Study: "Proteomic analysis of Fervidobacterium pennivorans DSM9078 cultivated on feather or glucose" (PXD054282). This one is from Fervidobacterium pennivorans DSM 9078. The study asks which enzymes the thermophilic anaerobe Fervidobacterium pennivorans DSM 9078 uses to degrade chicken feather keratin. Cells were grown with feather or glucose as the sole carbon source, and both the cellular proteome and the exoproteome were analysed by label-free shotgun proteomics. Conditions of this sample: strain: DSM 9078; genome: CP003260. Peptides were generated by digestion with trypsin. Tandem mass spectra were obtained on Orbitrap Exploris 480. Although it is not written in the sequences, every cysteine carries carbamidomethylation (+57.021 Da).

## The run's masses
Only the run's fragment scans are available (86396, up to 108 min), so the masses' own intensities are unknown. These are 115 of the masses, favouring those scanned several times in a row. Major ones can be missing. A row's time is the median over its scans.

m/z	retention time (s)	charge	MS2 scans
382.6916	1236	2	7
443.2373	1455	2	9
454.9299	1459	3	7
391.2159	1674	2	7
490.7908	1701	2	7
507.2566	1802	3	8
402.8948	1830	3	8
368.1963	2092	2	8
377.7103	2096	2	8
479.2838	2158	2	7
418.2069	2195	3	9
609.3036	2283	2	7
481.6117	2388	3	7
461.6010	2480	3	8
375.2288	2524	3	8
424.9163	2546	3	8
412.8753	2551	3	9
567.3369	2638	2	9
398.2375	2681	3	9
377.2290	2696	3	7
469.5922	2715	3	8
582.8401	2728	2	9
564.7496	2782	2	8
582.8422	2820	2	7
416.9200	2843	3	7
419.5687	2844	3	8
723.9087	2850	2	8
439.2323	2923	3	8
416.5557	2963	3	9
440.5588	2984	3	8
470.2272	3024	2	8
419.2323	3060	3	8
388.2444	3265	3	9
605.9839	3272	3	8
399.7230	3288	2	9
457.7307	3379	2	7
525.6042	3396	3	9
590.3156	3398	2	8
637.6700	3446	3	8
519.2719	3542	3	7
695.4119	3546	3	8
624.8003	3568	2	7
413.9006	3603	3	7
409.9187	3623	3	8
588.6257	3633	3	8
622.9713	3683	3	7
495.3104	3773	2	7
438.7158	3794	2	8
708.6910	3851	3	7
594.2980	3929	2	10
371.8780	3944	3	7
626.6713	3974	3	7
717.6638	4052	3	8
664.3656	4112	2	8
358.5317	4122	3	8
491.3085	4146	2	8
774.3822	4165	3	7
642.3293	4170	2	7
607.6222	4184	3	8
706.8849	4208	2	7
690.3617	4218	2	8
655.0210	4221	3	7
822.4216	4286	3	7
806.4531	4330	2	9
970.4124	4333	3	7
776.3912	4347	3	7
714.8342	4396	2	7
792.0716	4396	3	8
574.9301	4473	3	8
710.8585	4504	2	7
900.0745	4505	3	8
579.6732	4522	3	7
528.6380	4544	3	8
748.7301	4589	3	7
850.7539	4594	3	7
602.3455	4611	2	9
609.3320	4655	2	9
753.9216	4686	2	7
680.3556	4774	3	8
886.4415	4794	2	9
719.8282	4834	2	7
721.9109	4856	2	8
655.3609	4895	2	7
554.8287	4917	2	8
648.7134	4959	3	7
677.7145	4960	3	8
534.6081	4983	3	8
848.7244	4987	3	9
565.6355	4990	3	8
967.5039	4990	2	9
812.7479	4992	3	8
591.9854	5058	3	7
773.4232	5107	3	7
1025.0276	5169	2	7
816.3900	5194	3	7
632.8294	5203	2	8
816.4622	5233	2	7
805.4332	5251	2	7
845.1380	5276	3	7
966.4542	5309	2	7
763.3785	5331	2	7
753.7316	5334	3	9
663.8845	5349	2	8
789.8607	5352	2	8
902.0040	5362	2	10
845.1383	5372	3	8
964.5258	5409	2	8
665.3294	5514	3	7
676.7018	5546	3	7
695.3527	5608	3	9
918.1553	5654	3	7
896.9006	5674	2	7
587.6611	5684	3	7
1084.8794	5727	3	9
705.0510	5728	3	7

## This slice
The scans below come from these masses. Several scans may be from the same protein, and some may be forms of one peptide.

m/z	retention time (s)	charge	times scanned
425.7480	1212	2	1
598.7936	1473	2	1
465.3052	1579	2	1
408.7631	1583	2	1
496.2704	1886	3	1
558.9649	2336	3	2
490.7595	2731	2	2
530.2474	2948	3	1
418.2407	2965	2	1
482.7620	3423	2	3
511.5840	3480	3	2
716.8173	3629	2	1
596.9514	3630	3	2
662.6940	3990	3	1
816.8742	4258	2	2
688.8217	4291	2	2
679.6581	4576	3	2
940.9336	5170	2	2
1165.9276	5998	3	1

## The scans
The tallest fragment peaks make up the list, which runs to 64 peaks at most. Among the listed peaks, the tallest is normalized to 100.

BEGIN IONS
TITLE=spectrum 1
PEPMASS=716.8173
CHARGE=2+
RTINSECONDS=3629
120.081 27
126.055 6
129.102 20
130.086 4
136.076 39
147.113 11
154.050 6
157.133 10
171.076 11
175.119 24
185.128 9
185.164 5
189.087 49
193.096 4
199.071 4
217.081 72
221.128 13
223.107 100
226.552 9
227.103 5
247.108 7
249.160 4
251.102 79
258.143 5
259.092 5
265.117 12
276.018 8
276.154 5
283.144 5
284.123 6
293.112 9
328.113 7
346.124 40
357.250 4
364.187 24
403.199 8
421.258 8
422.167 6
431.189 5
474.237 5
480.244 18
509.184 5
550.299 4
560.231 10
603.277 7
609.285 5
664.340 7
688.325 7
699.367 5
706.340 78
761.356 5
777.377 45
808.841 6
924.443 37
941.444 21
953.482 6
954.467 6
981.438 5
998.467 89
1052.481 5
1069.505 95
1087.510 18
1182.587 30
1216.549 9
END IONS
Rank 1: SEEYFAPEGFEK (prob. 0.99)
From: Uncharacterized protein (Ferpe_0003, H9U9H3)
Annotation: 120.081 = Imm-F, 129.102 = y1-H2O, 130.086 = y1-NH3, 136.076 = Imm-Y, 147.113 = y1, 189.087 = a2, 199.071 = b2-H2O, 217.081 = b2, 227.103 = internal PE, 258.143 = y2-H2O, 259.092 = internal EE, 265.117 = internal EY-CO, 276.154 = y2, 284.123 = internal PEG, 293.112 = internal EY, 328.113 = b3-H2O, 346.124 = b3, 431.189 = internal PEGF, 480.244 = y4, 509.184 = b4, 560.231 = internal PEGFE, 609.285 = y5, 688.325 = y6-H2O, 706.340 = y6, 777.377 = y7, 924.443 = y8, 1069.505 = y9-H2O, 1087.510 = y9, 1216.549 = y10

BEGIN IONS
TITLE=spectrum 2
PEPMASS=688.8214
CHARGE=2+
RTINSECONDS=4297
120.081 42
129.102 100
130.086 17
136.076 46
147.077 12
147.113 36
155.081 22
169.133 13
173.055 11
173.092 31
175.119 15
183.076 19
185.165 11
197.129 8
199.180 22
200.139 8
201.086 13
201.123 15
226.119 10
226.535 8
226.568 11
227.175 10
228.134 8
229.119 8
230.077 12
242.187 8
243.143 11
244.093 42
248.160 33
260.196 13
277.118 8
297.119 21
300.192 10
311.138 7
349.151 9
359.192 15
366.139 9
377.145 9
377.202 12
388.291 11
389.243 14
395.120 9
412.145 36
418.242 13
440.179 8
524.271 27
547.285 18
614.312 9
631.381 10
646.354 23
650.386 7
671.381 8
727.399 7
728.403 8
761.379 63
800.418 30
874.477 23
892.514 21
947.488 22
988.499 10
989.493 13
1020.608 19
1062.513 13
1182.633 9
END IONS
Rank 1: EANDFIYFETK (prob. 0.99)
From: Uncharacterized protein (Ferpe_0003, H9U9H3)
Annotation: 120.081 = Imm-F, 129.102 = y1-H2O, 130.086 = y1-NH3, 136.076 = Imm-Y, 147.113 = y1, 173.092 = a2, 183.076 = b2-H2O, 201.086 = b2, 248.160 = y2, 297.119 = b3-H2O, 359.192 = y3-H2O, 377.145 = internal NDF, 377.202 = y3, 412.145 = b4-H2O, 440.179 = internal YFE, 524.271 = y4, 800.418 = y6, 947.488 = y7, 1062.513 = y8

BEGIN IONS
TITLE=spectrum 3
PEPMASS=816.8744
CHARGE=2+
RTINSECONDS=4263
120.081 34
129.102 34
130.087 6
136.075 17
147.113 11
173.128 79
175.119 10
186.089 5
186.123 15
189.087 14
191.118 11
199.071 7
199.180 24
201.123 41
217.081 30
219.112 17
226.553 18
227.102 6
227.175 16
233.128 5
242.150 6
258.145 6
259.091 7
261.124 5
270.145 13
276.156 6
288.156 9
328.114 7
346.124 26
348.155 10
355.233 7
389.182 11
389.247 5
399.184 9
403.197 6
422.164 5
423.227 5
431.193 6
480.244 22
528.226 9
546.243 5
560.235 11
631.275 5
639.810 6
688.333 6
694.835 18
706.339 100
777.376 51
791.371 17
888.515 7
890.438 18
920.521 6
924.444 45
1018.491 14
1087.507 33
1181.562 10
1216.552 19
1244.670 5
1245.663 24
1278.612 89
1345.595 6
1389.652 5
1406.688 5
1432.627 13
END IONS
Relative to scan 1, this peptide measures about 200.11 Da heavier. Recurring here: scan 1's y1, y2, y4, y6, y7, y8, y9 and y10. Shifted by that mass: that scan's b3 to 546.243 (b5 here).
Rank 1: SLSEEYFAPEGFEK (prob. 0.99)
From: Uncharacterized protein (Ferpe_0003, H9U9H3)
Annotation: 120.081 = Imm-F, 129.102 = y1-H2O, 130.087 = y1-NH3, 136.075 = Imm-Y, 147.113 = y1, 173.128 = a2, 189.087 = internal SE-CO, 191.118 = internal FA-CO, 199.071 = internal SE-H2O, 201.123 = b2, 217.081 = internal SE, 219.112 = internal FA, 227.102 = internal PE, 258.145 = y2-H2O, 259.091 = internal EE, 270.145 = b3-H2O, 276.156 = y2, 288.156 = b3, 328.114 = internal SEE-H2O, 346.124 = internal SEE, 399.184 = b4-H2O, 423.227 = y3, 431.193 = internal PEGF, 480.244 = y4, 528.226 = b5-H2O, 546.243 = b5, 560.235 = internal PEGFE, 688.333 = y6-H2O, 706.339 = y6, 777.376 = y7, 924.444 = y8, 1087.507 = y9, 1216.552 = y10, 1345.595 = y11, 1432.627 = y12

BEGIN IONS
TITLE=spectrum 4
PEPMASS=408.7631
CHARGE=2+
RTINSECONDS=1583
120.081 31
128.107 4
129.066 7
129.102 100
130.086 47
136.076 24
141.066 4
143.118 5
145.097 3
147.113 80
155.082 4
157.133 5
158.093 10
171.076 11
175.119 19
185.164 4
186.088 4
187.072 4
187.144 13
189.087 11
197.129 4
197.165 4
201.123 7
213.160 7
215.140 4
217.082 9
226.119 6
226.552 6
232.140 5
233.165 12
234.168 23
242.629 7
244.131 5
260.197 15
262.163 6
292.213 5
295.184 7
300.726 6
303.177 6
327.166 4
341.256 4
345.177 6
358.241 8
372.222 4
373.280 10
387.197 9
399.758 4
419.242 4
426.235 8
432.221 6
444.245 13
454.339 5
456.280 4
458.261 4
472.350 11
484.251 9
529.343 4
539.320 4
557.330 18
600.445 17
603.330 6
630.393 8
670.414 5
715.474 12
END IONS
Rank 1: TDKVLIK (prob. 0.99)
From: Uncharacterized protein (Ferpe_0003, H9U9H3)
Annotation: 129.102 = y1-H2O, 130.086 = y1-NH3, 147.113 = y1, 185.164 = internal VL-CO, 189.087 = a2, 213.160 = internal VL, 217.082 = b2, 244.131 = internal DK, 260.197 = y2, 292.213 = y5-NH3^2, 300.726 = y5^2, 327.166 = b3-H2O, 341.256 = internal KVL, 345.177 = b3, 358.241 = y6^2, 373.280 = y3, 399.758 = precursor-H2O^2, 426.235 = b4-H2O, 444.245 = b4, 454.339 = y4-H2O, 456.280 = internal DKVL, 472.350 = y4, 539.320 = b5-H2O, 557.330 = b5, 600.445 = y5, 670.414 = b6, 715.474 = y6

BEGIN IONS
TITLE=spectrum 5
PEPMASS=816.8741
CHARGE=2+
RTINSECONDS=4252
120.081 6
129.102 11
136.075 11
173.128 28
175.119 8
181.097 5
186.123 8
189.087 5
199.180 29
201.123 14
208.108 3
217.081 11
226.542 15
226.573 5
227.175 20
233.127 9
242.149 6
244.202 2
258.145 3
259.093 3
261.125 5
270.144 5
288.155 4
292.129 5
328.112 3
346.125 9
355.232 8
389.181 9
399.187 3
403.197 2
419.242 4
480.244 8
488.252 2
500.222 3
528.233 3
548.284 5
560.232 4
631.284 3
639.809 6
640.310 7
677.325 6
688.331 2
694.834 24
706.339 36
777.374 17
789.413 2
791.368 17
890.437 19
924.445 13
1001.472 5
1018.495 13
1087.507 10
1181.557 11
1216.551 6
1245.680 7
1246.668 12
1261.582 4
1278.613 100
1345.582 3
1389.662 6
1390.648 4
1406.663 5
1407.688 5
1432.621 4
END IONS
The same precursor as scan 3 and at about the same time. The peaks in common include scan 3's y4, y6, y7, y8, y9, y10, y11 and y12.
Rank 1: SLSEEYFAPEGFEK (prob. 0.99)
From: Uncharacterized protein (Ferpe_0003, H9U9H3)
Annotation: 120.081 = Imm-F, 129.102 = y1-H2O, 136.075 = Imm-Y, 173.128 = a2, 201.123 = b2, 258.145 = y2-H2O, 270.144 = b3-H2O, 288.155 = b3, 328.112 = internal SEE-H2O, 346.125 = internal SEE, 399.187 = b4-H2O, 480.244 = y4, 528.233 = b5-H2O, 560.232 = internal PEGFE, 688.331 = y6-H2O, 706.339 = y6, 777.374 = y7, 924.445 = y8, 1087.507 = y9, 1216.551 = y10, 1345.582 = y11, 1432.621 = y12

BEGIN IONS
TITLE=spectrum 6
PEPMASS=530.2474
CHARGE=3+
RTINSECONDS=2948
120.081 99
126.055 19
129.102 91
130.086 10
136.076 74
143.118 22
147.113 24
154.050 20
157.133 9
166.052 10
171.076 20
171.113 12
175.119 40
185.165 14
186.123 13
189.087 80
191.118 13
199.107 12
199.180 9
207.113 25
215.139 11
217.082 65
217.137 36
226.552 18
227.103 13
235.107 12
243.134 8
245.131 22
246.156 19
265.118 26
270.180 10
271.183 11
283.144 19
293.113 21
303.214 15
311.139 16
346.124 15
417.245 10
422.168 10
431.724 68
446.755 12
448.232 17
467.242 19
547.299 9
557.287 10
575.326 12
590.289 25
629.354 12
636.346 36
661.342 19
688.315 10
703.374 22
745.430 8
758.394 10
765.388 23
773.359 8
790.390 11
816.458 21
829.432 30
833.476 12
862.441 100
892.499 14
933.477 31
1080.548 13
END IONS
Against scan 1, this peptide measures about 156.10 Da heavier. Shared peaks include that scan's b2 and b3. Shifted by that mass: scan 1's y1 to 303.214 (y2 here), y4 to 636.346 (y5 here), y5 to 765.388 (y6 here), y6 to 862.441 (y7 here), y7 to 933.477 (y8 here).
Rank 1: SEEYFAPEGFEKR (prob. 0.99)
From: Uncharacterized protein (Ferpe_0003, H9U9H3)
Annotation: 120.081 = Imm-F, 136.076 = Imm-Y, 175.119 = y1, 189.087 = a2, 199.107 = internal PE-CO, 217.082 = b2, 227.103 = internal PE, 265.118 = internal EY-CO, 283.144 = internal YF-CO, 293.113 = internal EY, 303.214 = y2, 311.139 = internal YF, 346.124 = b3, 431.724 = y7^2, 467.242 = y8^2, 636.346 = y5, 765.388 = y6, 862.441 = y7, 933.477 = y8, 1080.548 = y9

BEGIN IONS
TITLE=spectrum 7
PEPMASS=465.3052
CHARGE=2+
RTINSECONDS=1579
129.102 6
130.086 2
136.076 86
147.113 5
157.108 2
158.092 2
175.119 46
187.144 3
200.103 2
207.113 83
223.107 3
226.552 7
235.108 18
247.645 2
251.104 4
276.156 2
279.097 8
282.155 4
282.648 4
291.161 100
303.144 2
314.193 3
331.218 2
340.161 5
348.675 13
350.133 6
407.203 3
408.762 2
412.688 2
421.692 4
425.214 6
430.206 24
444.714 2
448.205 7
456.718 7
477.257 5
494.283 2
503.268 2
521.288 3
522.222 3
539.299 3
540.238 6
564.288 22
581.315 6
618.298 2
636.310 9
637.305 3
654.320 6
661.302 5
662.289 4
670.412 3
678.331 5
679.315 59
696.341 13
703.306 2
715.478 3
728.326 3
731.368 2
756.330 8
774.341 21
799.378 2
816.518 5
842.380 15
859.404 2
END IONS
Rank 1: ITDKVLIK (prob. 0.50)
From: Uncharacterized protein (Ferpe_0003, H9U9H3), if the peptide is right
Annotation: 129.102 = y1-H2O, 130.086 = y1-NH3, 147.113 = y1, 187.144 = a2, 408.762 = y7^2, 670.412 = b6, 816.518 = y7

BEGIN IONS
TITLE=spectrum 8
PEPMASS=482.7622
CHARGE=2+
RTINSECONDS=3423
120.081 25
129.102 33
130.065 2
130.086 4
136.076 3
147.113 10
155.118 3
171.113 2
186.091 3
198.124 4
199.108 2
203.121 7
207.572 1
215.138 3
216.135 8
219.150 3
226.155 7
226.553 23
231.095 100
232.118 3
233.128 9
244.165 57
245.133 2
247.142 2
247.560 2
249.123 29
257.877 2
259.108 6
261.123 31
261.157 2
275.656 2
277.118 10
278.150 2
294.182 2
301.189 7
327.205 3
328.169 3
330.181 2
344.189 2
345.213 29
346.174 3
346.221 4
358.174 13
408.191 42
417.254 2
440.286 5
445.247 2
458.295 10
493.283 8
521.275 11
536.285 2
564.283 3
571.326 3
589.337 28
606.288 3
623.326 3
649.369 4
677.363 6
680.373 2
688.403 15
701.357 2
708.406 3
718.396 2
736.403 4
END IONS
Rank 1: EFVMITPK (prob. 0.99)
From: Uncharacterized protein (Ferpe_0003, H9U9H3)
Annotation: 120.081 = Imm-F, 129.102 = y1-H2O, 130.086 = y1-NH3, 147.113 = y1, 226.155 = y2-H2O, 244.165 = y2, 249.123 = a2, 259.108 = b2-H2O, 277.118 = b2, 327.205 = y3-H2O, 345.213 = y3, 358.174 = b3-H2O, 440.286 = y4-H2O, 445.247 = internal VMIT, 458.295 = y4, 571.326 = y5-H2O, 589.337 = y5, 688.403 = y6

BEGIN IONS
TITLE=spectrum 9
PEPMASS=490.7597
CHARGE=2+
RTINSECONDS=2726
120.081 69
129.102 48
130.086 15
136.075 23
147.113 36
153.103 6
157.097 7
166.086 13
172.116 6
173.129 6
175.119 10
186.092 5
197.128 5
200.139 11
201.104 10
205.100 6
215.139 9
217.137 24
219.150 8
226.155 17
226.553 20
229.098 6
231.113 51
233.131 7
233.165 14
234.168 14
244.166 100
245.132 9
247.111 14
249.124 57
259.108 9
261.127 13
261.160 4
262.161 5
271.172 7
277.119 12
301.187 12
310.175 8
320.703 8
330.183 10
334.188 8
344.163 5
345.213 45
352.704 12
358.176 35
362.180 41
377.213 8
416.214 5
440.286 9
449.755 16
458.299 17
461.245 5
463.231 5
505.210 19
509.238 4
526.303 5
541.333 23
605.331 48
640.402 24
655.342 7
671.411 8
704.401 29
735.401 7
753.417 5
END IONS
Against scan 8, this peptide measures about 16.00 Da heavier. The peaks in common include scan 8's b2, y1, y2, y3 and y4. Moved by the same mass: scan 8's y5 to 605.331, y6 to 704.401.
Rank 1: EFVM[+15.9949]ITPK (prob. 0.99)
From: Uncharacterized protein (Ferpe_0003, H9U9H3)
Annotation: 120.081 = Imm-F, 129.102 = y1-H2O, 130.086 = y1-NH3, 147.113 = y1, 197.128 = internal IT-H2O, 215.139 = internal IT, 226.155 = y2-H2O, 233.131 = internal M[+15.9949]I-CO, 244.166 = y2, 247.111 = internal VM[+15.9949], 249.124 = a2, 259.108 = b2-H2O, 261.127 = internal M[+15.9949]I, 277.119 = b2, 320.703 = y6-CH4SO^2, 345.213 = y3, 352.704 = y6^2, 358.176 = b3-H2O, 440.286 = y4-H2O, 458.299 = y4, 461.245 = internal VM[+15.9949]IT, 505.210 = b4-H2O, 541.333 = y5-CH4SO, 605.331 = y5, 640.402 = y6-CH4SO, 704.401 = y6

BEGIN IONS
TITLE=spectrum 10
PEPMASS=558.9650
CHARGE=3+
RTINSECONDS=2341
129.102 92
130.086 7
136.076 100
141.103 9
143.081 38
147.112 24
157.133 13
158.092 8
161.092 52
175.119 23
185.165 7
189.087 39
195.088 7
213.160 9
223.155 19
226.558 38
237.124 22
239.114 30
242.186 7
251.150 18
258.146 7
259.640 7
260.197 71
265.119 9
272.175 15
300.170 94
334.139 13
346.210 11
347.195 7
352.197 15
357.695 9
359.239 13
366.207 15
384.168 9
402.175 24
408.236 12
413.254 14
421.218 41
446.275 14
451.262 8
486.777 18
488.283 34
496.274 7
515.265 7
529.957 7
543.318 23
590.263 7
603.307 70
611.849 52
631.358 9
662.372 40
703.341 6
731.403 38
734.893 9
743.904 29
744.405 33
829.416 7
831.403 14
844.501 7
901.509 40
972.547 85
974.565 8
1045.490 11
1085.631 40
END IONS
Rank 1: STYTHIAGIKDEIAR (prob. 0.99)
From: Uncharacterized protein (Ferpe_0003, H9U9H3)
Annotation: 136.076 = Imm-Y, 158.092 = y1-NH3, 161.092 = a2, 175.119 = y1, 189.087 = b2, 223.155 = internal HI-CO, 237.124 = internal TY-CO, 239.114 = internal TH, 242.186 = internal IK, 251.150 = internal HI, 265.119 = internal TY, 334.139 = b3-H2O, 352.197 = internal THI, 357.695 = y6-NH3^2, 359.239 = y3, 366.207 = y6^2, 384.168 = internal YTH-H2O, 402.175 = internal YTH, 451.262 = y8^2, 486.777 = y9^2, 488.283 = y4, 496.274 = y13^3, 515.265 = internal YTHI, 529.957 = y14^3, 543.318 = y10^2, 603.307 = y5, 611.849 = y11^2, 662.372 = y12^2, 703.341 = b6, 731.403 = y6, 734.893 = y13-H2O^2, 743.904 = y13^2, 744.405 = y13^2 iso1, 831.403 = b8, 901.509 = y8, 972.547 = y9, 1085.631 = y10

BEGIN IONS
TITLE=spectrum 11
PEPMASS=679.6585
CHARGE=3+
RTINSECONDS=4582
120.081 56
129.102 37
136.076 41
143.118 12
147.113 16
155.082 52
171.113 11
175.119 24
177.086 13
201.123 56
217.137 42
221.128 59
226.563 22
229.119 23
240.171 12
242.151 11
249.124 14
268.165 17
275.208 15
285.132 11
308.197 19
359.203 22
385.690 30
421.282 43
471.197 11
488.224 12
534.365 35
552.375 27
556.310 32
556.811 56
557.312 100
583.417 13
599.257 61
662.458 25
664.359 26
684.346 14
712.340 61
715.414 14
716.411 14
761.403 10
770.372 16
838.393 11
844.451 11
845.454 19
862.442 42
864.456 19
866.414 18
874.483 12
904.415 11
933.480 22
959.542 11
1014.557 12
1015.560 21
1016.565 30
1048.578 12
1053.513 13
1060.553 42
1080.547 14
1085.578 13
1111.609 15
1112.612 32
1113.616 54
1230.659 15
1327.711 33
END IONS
Compared with scan 6, the neutral mass is about 448.23 Da heavier. Recurring here: that scan's y1, y7, y8 and y9.
Rank 1: TFSLSEEYFAPEGFEKR (prob. 0.85)
From: Uncharacterized protein (Ferpe_0003, H9U9H3)
Annotation: 120.081 = Imm-F, 136.076 = Imm-Y, 175.119 = y1, 221.128 = a2, 249.124 = b2, 862.442 = y7, 933.480 = y8, 1080.547 = y9

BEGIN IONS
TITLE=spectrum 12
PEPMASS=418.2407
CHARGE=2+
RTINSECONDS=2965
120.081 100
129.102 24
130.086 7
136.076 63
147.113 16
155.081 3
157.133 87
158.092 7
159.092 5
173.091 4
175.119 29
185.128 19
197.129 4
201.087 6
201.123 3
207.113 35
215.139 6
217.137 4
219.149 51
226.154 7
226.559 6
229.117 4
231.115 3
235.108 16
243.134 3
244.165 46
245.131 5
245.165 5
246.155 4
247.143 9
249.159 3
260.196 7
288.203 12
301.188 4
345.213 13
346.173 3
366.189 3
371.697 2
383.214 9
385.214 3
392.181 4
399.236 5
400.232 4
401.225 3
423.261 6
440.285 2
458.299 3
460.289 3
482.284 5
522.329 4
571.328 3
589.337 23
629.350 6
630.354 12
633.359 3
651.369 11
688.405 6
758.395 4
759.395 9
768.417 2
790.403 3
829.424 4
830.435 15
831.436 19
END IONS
Compared with scan 8, this peptide measures about 129.04 Da lighter. The peaks in common include that scan's y1, y2, y3, y4, y5 and y6.
Rank 1: FVMITPK (prob. 0.99)
From: Uncharacterized protein (Ferpe_0003, H9U9H3)
Annotation: 120.081 = Imm-F, 129.102 = y1-H2O, 130.086 = y1-NH3, 147.113 = y1, 219.149 = a2, 226.154 = y2-H2O, 244.165 = y2, 247.143 = b2, 345.213 = y3, 440.285 = y4-H2O, 458.299 = y4, 571.328 = y5-H2O, 589.337 = y5, 688.405 = y6

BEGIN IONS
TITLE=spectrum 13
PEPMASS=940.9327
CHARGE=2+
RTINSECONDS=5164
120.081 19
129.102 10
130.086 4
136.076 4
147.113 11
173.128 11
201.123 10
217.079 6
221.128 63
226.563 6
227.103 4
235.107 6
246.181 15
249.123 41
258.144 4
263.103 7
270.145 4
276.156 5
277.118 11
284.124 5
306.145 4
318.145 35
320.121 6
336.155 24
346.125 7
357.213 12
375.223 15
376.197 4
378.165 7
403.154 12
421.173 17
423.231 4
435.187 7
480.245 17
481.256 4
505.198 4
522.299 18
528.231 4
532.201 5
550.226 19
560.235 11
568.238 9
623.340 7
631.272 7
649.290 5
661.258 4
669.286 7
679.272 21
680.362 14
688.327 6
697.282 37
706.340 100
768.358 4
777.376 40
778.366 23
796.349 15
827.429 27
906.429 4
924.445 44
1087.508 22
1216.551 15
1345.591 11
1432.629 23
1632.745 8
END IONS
Compared with scan 11, the neutral mass is about 156.10 Da lighter. Recurring here: that scan's b2. Moved by the same mass: that scan's y7 to 706.340 (y6 here), y8 to 777.376 (y7 here), y9 to 924.445 (y8 here).
Rank 1: TFSLSEEYFAPEGFEK (prob. 0.99)
From: Uncharacterized protein (Ferpe_0003, H9U9H3)
Annotation: 120.081 = Imm-F, 129.102 = y1-H2O, 130.086 = y1-NH3, 136.076 = Imm-Y, 147.113 = y1, 173.128 = internal SL-CO, 201.123 = internal SL, 221.128 = a2, 227.103 = internal PE, 235.107 = internal FS, 249.123 = b2, 258.144 = y2-H2O, 276.156 = y2, 277.118 = internal FE, 284.124 = internal PEG, 318.145 = b3-H2O, 336.155 = b3, 346.125 = internal SEE, 480.245 = y4, 560.235 = internal PEGFE, 688.327 = y6-H2O, 706.340 = y6, 777.376 = y7, 906.429 = y8-H2O, 924.445 = y8, 1087.508 = y9, 1216.551 = y10, 1345.591 = y11, 1432.629 = y12, 1632.745 = y14

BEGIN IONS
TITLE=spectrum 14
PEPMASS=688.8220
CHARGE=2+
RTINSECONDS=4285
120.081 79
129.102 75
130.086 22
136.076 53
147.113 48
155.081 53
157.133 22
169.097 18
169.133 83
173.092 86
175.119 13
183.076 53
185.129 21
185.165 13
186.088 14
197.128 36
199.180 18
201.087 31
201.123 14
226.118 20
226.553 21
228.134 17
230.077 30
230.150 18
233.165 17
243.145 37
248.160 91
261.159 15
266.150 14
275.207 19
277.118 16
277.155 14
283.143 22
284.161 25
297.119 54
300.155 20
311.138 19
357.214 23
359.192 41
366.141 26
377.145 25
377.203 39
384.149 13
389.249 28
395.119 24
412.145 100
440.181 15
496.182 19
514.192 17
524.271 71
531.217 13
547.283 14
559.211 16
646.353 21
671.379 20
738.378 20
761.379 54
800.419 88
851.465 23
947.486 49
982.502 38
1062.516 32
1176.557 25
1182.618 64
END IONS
The same precursor as scan 2 and at about the same time. Recurring here: that scan's b2, y1, y2, y3, y4, y6, y7 and y8.
Rank 1: EANDFIYFETK (prob. 0.99)
From: Uncharacterized protein (Ferpe_0003, H9U9H3)
Annotation: 120.081 = Imm-F, 129.102 = y1-H2O, 130.086 = y1-NH3, 136.076 = Imm-Y, 147.113 = y1, 173.092 = a2, 183.076 = b2-H2O, 186.088 = internal AN, 201.087 = b2, 230.077 = internal ND, 230.150 = y2-H2O, 233.165 = internal FI-CO, 248.160 = y2, 261.159 = internal FI, 277.118 = internal FE, 277.155 = internal IY, 283.143 = internal YF-CO, 297.119 = b3-H2O, 311.138 = internal YF, 359.192 = y3-H2O, 377.145 = internal NDF, 377.203 = y3, 412.145 = b4-H2O, 440.181 = internal YFE, 524.271 = y4, 559.211 = b5-H2O, 800.419 = y6, 947.486 = y7, 1062.516 = y8, 1176.557 = y9

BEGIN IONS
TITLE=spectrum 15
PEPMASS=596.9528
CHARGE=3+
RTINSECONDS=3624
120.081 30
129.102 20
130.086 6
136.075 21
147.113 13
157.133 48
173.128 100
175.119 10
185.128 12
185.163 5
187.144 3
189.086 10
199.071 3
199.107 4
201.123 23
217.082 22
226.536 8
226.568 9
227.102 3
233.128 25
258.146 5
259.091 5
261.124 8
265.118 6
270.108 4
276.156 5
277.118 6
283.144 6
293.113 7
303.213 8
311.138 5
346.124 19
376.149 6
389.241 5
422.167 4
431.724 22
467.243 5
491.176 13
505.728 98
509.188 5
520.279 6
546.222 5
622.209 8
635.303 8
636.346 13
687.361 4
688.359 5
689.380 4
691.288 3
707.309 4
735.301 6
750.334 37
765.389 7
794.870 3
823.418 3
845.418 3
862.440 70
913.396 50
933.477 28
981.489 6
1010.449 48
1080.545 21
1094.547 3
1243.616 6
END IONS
Against scan 3, this peptide measures about 156.10 Da heavier. Recurring here: that scan's b2. Moved by the same mass: scan 3's y1 to 303.213 (y2 here), y4 to 636.346 (y5 here), y6 to 862.440 (y7 here), y7 to 933.477 (y8 here), y8 to 1080.545 (y9 here).
Rank 1: SLSEEYFAPEGFEKR (prob. 0.99)
From: Uncharacterized protein (Ferpe_0003, H9U9H3)
Annotation: 120.081 = Imm-F, 136.075 = Imm-Y, 173.128 = a2, 175.119 = y1, 201.123 = b2, 303.213 = y2, 346.124 = internal SEE, 431.724 = y7^2, 467.243 = y8^2, 509.188 = internal SEEY, 636.346 = y5, 691.288 = b6-H2O, 765.389 = y6, 794.870 = y13^2, 845.418 = y7-NH3, 862.440 = y7, 933.477 = y8, 1080.545 = y9, 1243.616 = y10

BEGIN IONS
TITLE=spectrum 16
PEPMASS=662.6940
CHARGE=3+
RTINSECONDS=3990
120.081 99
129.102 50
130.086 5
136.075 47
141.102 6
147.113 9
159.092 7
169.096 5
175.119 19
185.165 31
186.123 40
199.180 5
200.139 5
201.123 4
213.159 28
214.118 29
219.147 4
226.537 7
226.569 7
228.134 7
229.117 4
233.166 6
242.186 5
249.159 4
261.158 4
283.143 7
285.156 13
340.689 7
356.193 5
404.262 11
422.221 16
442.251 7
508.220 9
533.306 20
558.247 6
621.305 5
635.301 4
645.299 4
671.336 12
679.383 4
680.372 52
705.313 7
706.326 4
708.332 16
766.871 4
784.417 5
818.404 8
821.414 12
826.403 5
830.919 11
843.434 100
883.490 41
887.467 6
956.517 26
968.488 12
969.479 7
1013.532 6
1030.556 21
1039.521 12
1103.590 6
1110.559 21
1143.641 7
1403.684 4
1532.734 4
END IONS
Rank 1: VLIKEANDFIYFETKR (prob. 0.99)
From: Uncharacterized protein (Ferpe_0003, H9U9H3)
Annotation: 120.081 = Imm-F, 136.075 = Imm-Y, 175.119 = y1, 185.165 = a2, 213.159 = b2, 233.166 = internal FI-CO, 242.186 = internal IK, 261.158 = internal FI, 340.689 = y5^2, 404.262 = y3, 422.221 = y6^2, 442.251 = b8^2, 533.306 = y4, 680.372 = y5, 766.871 = y12^2, 826.403 = y6-NH3, 830.919 = y13^2, 843.434 = y6, 883.490 = b8, 887.467 = y14^2, 956.517 = y7, 1013.532 = b9-NH3, 1030.556 = b9, 1103.590 = y8, 1143.641 = b10, 1403.684 = y11, 1532.734 = y12

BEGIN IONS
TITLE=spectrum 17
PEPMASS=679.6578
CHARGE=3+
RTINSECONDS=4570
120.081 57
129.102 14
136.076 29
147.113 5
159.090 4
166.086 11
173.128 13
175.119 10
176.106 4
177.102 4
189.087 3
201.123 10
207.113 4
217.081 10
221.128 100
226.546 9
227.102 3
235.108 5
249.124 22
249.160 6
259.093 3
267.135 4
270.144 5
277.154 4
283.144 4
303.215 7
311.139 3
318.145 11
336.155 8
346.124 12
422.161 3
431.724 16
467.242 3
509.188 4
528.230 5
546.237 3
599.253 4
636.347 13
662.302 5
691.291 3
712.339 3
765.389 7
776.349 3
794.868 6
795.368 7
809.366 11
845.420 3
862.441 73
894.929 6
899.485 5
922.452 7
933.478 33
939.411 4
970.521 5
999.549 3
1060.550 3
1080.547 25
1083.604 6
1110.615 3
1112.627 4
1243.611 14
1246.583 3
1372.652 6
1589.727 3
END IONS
Same precursor as scan 11 and at about the same time. Recurring here: scan 11's b2, y1, y7, y8 and y9.
Rank 1: TFSLSEEYFAPEGFEKR (prob. 0.99)
From: Uncharacterized protein (Ferpe_0003, H9U9H3)
Annotation: 120.081 = Imm-F, 136.076 = Imm-Y, 173.128 = internal SL-CO, 175.119 = y1, 189.087 = internal SE-CO, 201.123 = internal SL, 207.113 = internal FS-CO, 217.081 = internal SE, 221.128 = a2, 227.102 = internal PE, 235.108 = internal FS, 249.124 = b2, 259.093 = internal EE, 283.144 = internal YF-CO, 303.215 = y2, 311.139 = internal YF, 318.145 = b3-H2O, 336.155 = b3, 346.124 = internal SEE, 431.724 = y7^2, 467.242 = y8^2, 509.188 = internal SEEY, 636.347 = y5, 765.389 = y6, 776.349 = b7-H2O, 794.868 = y13^2, 795.368 = y13^2 iso1, 845.420 = y7-NH3, 862.441 = y7, 894.929 = y15^2, 933.478 = y8, 939.411 = b8-H2O, 1080.547 = y9, 1243.611 = y10, 1372.652 = y11

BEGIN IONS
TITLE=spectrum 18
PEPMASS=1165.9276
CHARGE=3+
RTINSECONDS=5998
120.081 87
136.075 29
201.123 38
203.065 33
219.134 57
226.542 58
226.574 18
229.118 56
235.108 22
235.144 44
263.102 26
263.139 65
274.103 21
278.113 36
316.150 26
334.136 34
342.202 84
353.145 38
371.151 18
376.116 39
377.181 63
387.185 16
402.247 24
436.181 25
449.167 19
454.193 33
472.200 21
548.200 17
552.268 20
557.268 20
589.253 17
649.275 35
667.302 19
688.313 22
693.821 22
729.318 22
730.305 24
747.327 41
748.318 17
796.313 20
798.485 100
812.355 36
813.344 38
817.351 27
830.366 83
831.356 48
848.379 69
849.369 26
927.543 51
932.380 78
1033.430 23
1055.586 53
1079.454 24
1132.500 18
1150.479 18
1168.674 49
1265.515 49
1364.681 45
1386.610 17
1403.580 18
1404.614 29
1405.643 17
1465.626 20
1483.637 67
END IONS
Rank 1: DLLMPETFSASPFYNSLVSEVLQEPLSVVQR (prob. 0.60)
From: Uncharacterized protein (Ferpe_0003, H9U9H3), if the peptide is right
Annotation: 120.081 = Imm-F, 136.075 = Imm-Y, 201.123 = a2, 229.118 = b2, 316.150 = internal VSE, 342.202 = b3, 402.247 = y3, 798.485 = y7, 1055.586 = y9, 1168.674 = y10

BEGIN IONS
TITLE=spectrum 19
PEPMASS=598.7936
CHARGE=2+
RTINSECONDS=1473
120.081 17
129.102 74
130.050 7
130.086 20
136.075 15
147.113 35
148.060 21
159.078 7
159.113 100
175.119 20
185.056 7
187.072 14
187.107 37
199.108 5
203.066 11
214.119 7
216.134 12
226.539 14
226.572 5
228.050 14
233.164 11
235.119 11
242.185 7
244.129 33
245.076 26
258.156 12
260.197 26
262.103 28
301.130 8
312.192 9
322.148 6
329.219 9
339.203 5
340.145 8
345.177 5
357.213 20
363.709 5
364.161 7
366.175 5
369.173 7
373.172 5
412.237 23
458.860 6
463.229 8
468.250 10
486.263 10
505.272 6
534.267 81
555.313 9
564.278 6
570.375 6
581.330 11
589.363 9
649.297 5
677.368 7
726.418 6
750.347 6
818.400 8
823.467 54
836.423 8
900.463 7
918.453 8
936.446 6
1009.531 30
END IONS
Rank 1: LKDYNTTVNE (prob. 0.99)
From: Uncharacterized protein (Ferpe_0003, H9U9H3)
Annotation: 130.050 = y1-H2O, 136.075 = Imm-Y, 148.060 = y1, 242.185 = b2, 245.076 = y2-NH3, 262.103 = y2, 329.219 = a3, 339.203 = b3-H2O, 357.213 = b3, 468.250 = b8^2, 818.400 = b7-H2O, 836.423 = b7, 918.453 = b8-NH3

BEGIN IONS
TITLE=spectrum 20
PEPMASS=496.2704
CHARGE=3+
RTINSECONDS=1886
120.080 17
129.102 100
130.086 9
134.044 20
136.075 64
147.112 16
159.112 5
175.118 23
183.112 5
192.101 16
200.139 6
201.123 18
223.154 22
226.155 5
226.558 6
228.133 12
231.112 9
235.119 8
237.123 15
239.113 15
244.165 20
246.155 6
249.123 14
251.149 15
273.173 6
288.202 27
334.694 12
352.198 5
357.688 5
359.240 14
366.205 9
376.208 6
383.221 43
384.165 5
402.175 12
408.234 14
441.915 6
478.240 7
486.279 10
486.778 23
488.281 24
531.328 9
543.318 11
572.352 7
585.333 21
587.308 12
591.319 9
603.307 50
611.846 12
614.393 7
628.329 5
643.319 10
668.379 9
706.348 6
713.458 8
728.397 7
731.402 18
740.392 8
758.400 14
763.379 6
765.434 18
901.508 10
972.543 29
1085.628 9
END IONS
Relative to scan 10, the neutral mass is about 188.08 Da lighter. Recurring here: that scan's y6, y6^2, y8, y9, y9^2, y10, y10^2 and y11^2. Shifted by that mass: that scan's b8 to 643.319 (b6 here).
Rank 1: YTHIAGIKDEIAR (prob. 0.99)
From: Uncharacterized protein (Ferpe_0003, H9U9H3)
Annotation: 136.075 = Imm-Y, 175.118 = y1, 237.123 = a2, 246.155 = y2, 352.198 = internal THI, 357.688 = y6-NH3^2, 359.240 = y3, 366.205 = y6^2, 384.165 = b3-H2O, 402.175 = b3, 408.234 = y11^3, 441.915 = y12^3, 486.778 = y9^2, 488.281 = y4, 543.318 = y10^2, 603.307 = y5, 611.846 = y11^2, 643.319 = b6, 731.402 = y6, 901.508 = y8, 972.543 = y9, 1085.628 = y10

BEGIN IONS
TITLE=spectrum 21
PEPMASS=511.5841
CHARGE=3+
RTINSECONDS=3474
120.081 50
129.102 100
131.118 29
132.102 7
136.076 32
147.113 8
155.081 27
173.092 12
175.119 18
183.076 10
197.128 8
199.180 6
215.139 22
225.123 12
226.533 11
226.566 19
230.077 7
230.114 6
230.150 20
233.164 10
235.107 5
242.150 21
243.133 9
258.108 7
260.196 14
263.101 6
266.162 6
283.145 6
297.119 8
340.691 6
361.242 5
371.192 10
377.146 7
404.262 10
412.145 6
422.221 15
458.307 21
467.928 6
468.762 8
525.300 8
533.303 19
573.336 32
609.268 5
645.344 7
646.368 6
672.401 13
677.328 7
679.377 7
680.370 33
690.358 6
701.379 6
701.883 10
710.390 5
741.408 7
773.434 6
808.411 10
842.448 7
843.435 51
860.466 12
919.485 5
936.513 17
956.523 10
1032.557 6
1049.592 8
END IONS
Against scan 14, the neutral mass is about 156.10 Da heavier. Shifted by that mass: that scan's y2 to 404.262 (y3 here), y3 to 533.303 (y4 here), y4 to 680.370 (y5 here), y6 to 956.523 (y7 here).
Rank 1: EANDFIYFETKR (prob. 0.99)
From: Uncharacterized protein (Ferpe_0003, H9U9H3)
Annotation: 120.081 = Imm-F, 136.076 = Imm-Y, 173.092 = a2, 175.119 = y1, 183.076 = b2-H2O, 297.119 = b3-H2O, 340.691 = y5^2, 377.146 = internal NDF, 404.262 = y3, 412.145 = b4-H2O, 422.221 = y6^2, 533.303 = y4, 680.370 = y5, 843.435 = y6, 956.523 = y7
Probably co-isolated: IQELIKENGFTKI, charge 3, m/z 511.63; its peaks: 132.102 = y1, 242.150 = b2, 260.196 = y2, 361.242 = y3, 371.192 = b3, 679.377 = y6, 936.513 = y8, 1049.592 = y9

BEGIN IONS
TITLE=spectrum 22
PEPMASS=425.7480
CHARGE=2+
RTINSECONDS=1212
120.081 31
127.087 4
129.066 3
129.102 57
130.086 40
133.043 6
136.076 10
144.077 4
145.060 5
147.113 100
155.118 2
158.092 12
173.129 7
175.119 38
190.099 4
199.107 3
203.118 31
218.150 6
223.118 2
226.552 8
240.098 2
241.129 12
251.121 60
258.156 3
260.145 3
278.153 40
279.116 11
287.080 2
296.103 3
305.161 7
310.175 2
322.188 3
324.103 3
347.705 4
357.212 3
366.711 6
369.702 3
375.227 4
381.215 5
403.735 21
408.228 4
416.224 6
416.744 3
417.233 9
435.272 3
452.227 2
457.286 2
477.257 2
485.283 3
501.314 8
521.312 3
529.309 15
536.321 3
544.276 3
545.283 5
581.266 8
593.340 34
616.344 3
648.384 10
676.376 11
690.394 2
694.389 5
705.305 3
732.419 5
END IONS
Rank 1: TRGTIFR (prob. 0.99)
From: Uncharacterized protein (Ferpe_0003, H9U9H3)
Annotation: 120.081 = Imm-F, 158.092 = y1-NH3, 175.119 = y1, 241.129 = b2-NH3, 258.156 = b2, 305.161 = y2-NH3, 322.188 = y2, 366.711 = y6-NH3^2, 375.227 = y6^2, 416.224 = b4, 416.744 = precursor-H2O^2, 417.233 = precursor-NH3^2, 435.272 = y3, 501.314 = a5, 529.309 = b5, 536.321 = y4, 593.340 = y5, 648.384 = a6, 676.376 = b6, 732.419 = y6-NH3

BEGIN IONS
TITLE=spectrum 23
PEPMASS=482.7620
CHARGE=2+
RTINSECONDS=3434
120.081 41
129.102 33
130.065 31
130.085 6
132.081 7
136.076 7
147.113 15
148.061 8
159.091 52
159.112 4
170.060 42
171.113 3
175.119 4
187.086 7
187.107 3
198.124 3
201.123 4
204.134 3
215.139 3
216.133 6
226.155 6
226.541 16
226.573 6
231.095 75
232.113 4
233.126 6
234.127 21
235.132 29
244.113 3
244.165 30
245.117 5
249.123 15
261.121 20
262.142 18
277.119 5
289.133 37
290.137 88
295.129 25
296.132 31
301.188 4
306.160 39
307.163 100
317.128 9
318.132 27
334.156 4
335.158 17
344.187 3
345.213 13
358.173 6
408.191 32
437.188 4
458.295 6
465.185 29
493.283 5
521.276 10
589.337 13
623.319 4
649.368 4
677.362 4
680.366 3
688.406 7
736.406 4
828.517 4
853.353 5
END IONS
The same precursor as scan 8 and at about the same time. The peaks in common include that scan's b2, y1, y2, y3, y4, y5 and y6.
Rank 1: EFVMITPK (prob. 0.90)
From: Uncharacterized protein (Ferpe_0003, H9U9H3)
Annotation: 120.081 = Imm-F, 129.102 = y1-H2O, 130.085 = y1-NH3, 147.113 = y1, 226.155 = y2-H2O, 244.165 = y2, 249.123 = a2, 277.119 = b2, 345.213 = y3, 358.173 = b3-H2O, 458.295 = y4, 589.337 = y5, 688.406 = y6

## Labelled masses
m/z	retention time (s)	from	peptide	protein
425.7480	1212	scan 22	TRGTIFR	Uncharacterized protein (H9U9H3)
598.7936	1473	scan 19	LKDYNTTVNE	Uncharacterized protein (H9U9H3)
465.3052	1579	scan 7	ITDKVLIK (uncertain)	Uncharacterized protein (H9U9H3), if the peptide is right
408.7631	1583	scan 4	TDKVLIK	Uncharacterized protein (H9U9H3)
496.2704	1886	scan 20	YTHIAGIKDEIAR	Uncharacterized protein (H9U9H3)
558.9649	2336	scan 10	STYTHIAGIKDEIAR	Uncharacterized protein (H9U9H3)
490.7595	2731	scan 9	EFVM[+15.9949]ITPK	Uncharacterized protein (H9U9H3)
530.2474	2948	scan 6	SEEYFAPEGFEKR	Uncharacterized protein (H9U9H3)
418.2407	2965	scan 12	FVMITPK	Uncharacterized protein (H9U9H3)
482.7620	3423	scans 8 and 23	EFVMITPK	Uncharacterized protein (H9U9H3)
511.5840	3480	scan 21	EANDFIYFETKR	Uncharacterized protein (H9U9H3)
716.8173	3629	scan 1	SEEYFAPEGFEK	Uncharacterized protein (H9U9H3)
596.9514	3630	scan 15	SLSEEYFAPEGFEKR	Uncharacterized protein (H9U9H3)
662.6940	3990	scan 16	VLIKEANDFIYFETKR	Uncharacterized protein (H9U9H3)
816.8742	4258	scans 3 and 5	SLSEEYFAPEGFEK	Uncharacterized protein (H9U9H3)
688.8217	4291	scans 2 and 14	EANDFIYFETK	Uncharacterized protein (H9U9H3)
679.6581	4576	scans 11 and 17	TFSLSEEYFAPEGFEKR	Uncharacterized protein (H9U9H3)
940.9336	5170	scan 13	TFSLSEEYFAPEGFEK	Uncharacterized protein (H9U9H3)
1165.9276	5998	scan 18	DLLMPETFSASPFYNSLVSEVLQEPLSVVQR (uncertain)	Uncharacterized protein (H9U9H3), if the peptide is right

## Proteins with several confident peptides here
- Scans 1, 2, 3, 4, 5, 6, 8, 9, 10, 11, 12, 13, 14, 15, 16, 17, 19, 20, 21, 22 and 23: 16 peptides of Uncharacterized protein (Ferpe_0003, H9U9H3). These scans cover residues 238-267, 398-407, 423-439 and 451-469 of its 625 residues. Scans 7 and 18 may belong here too.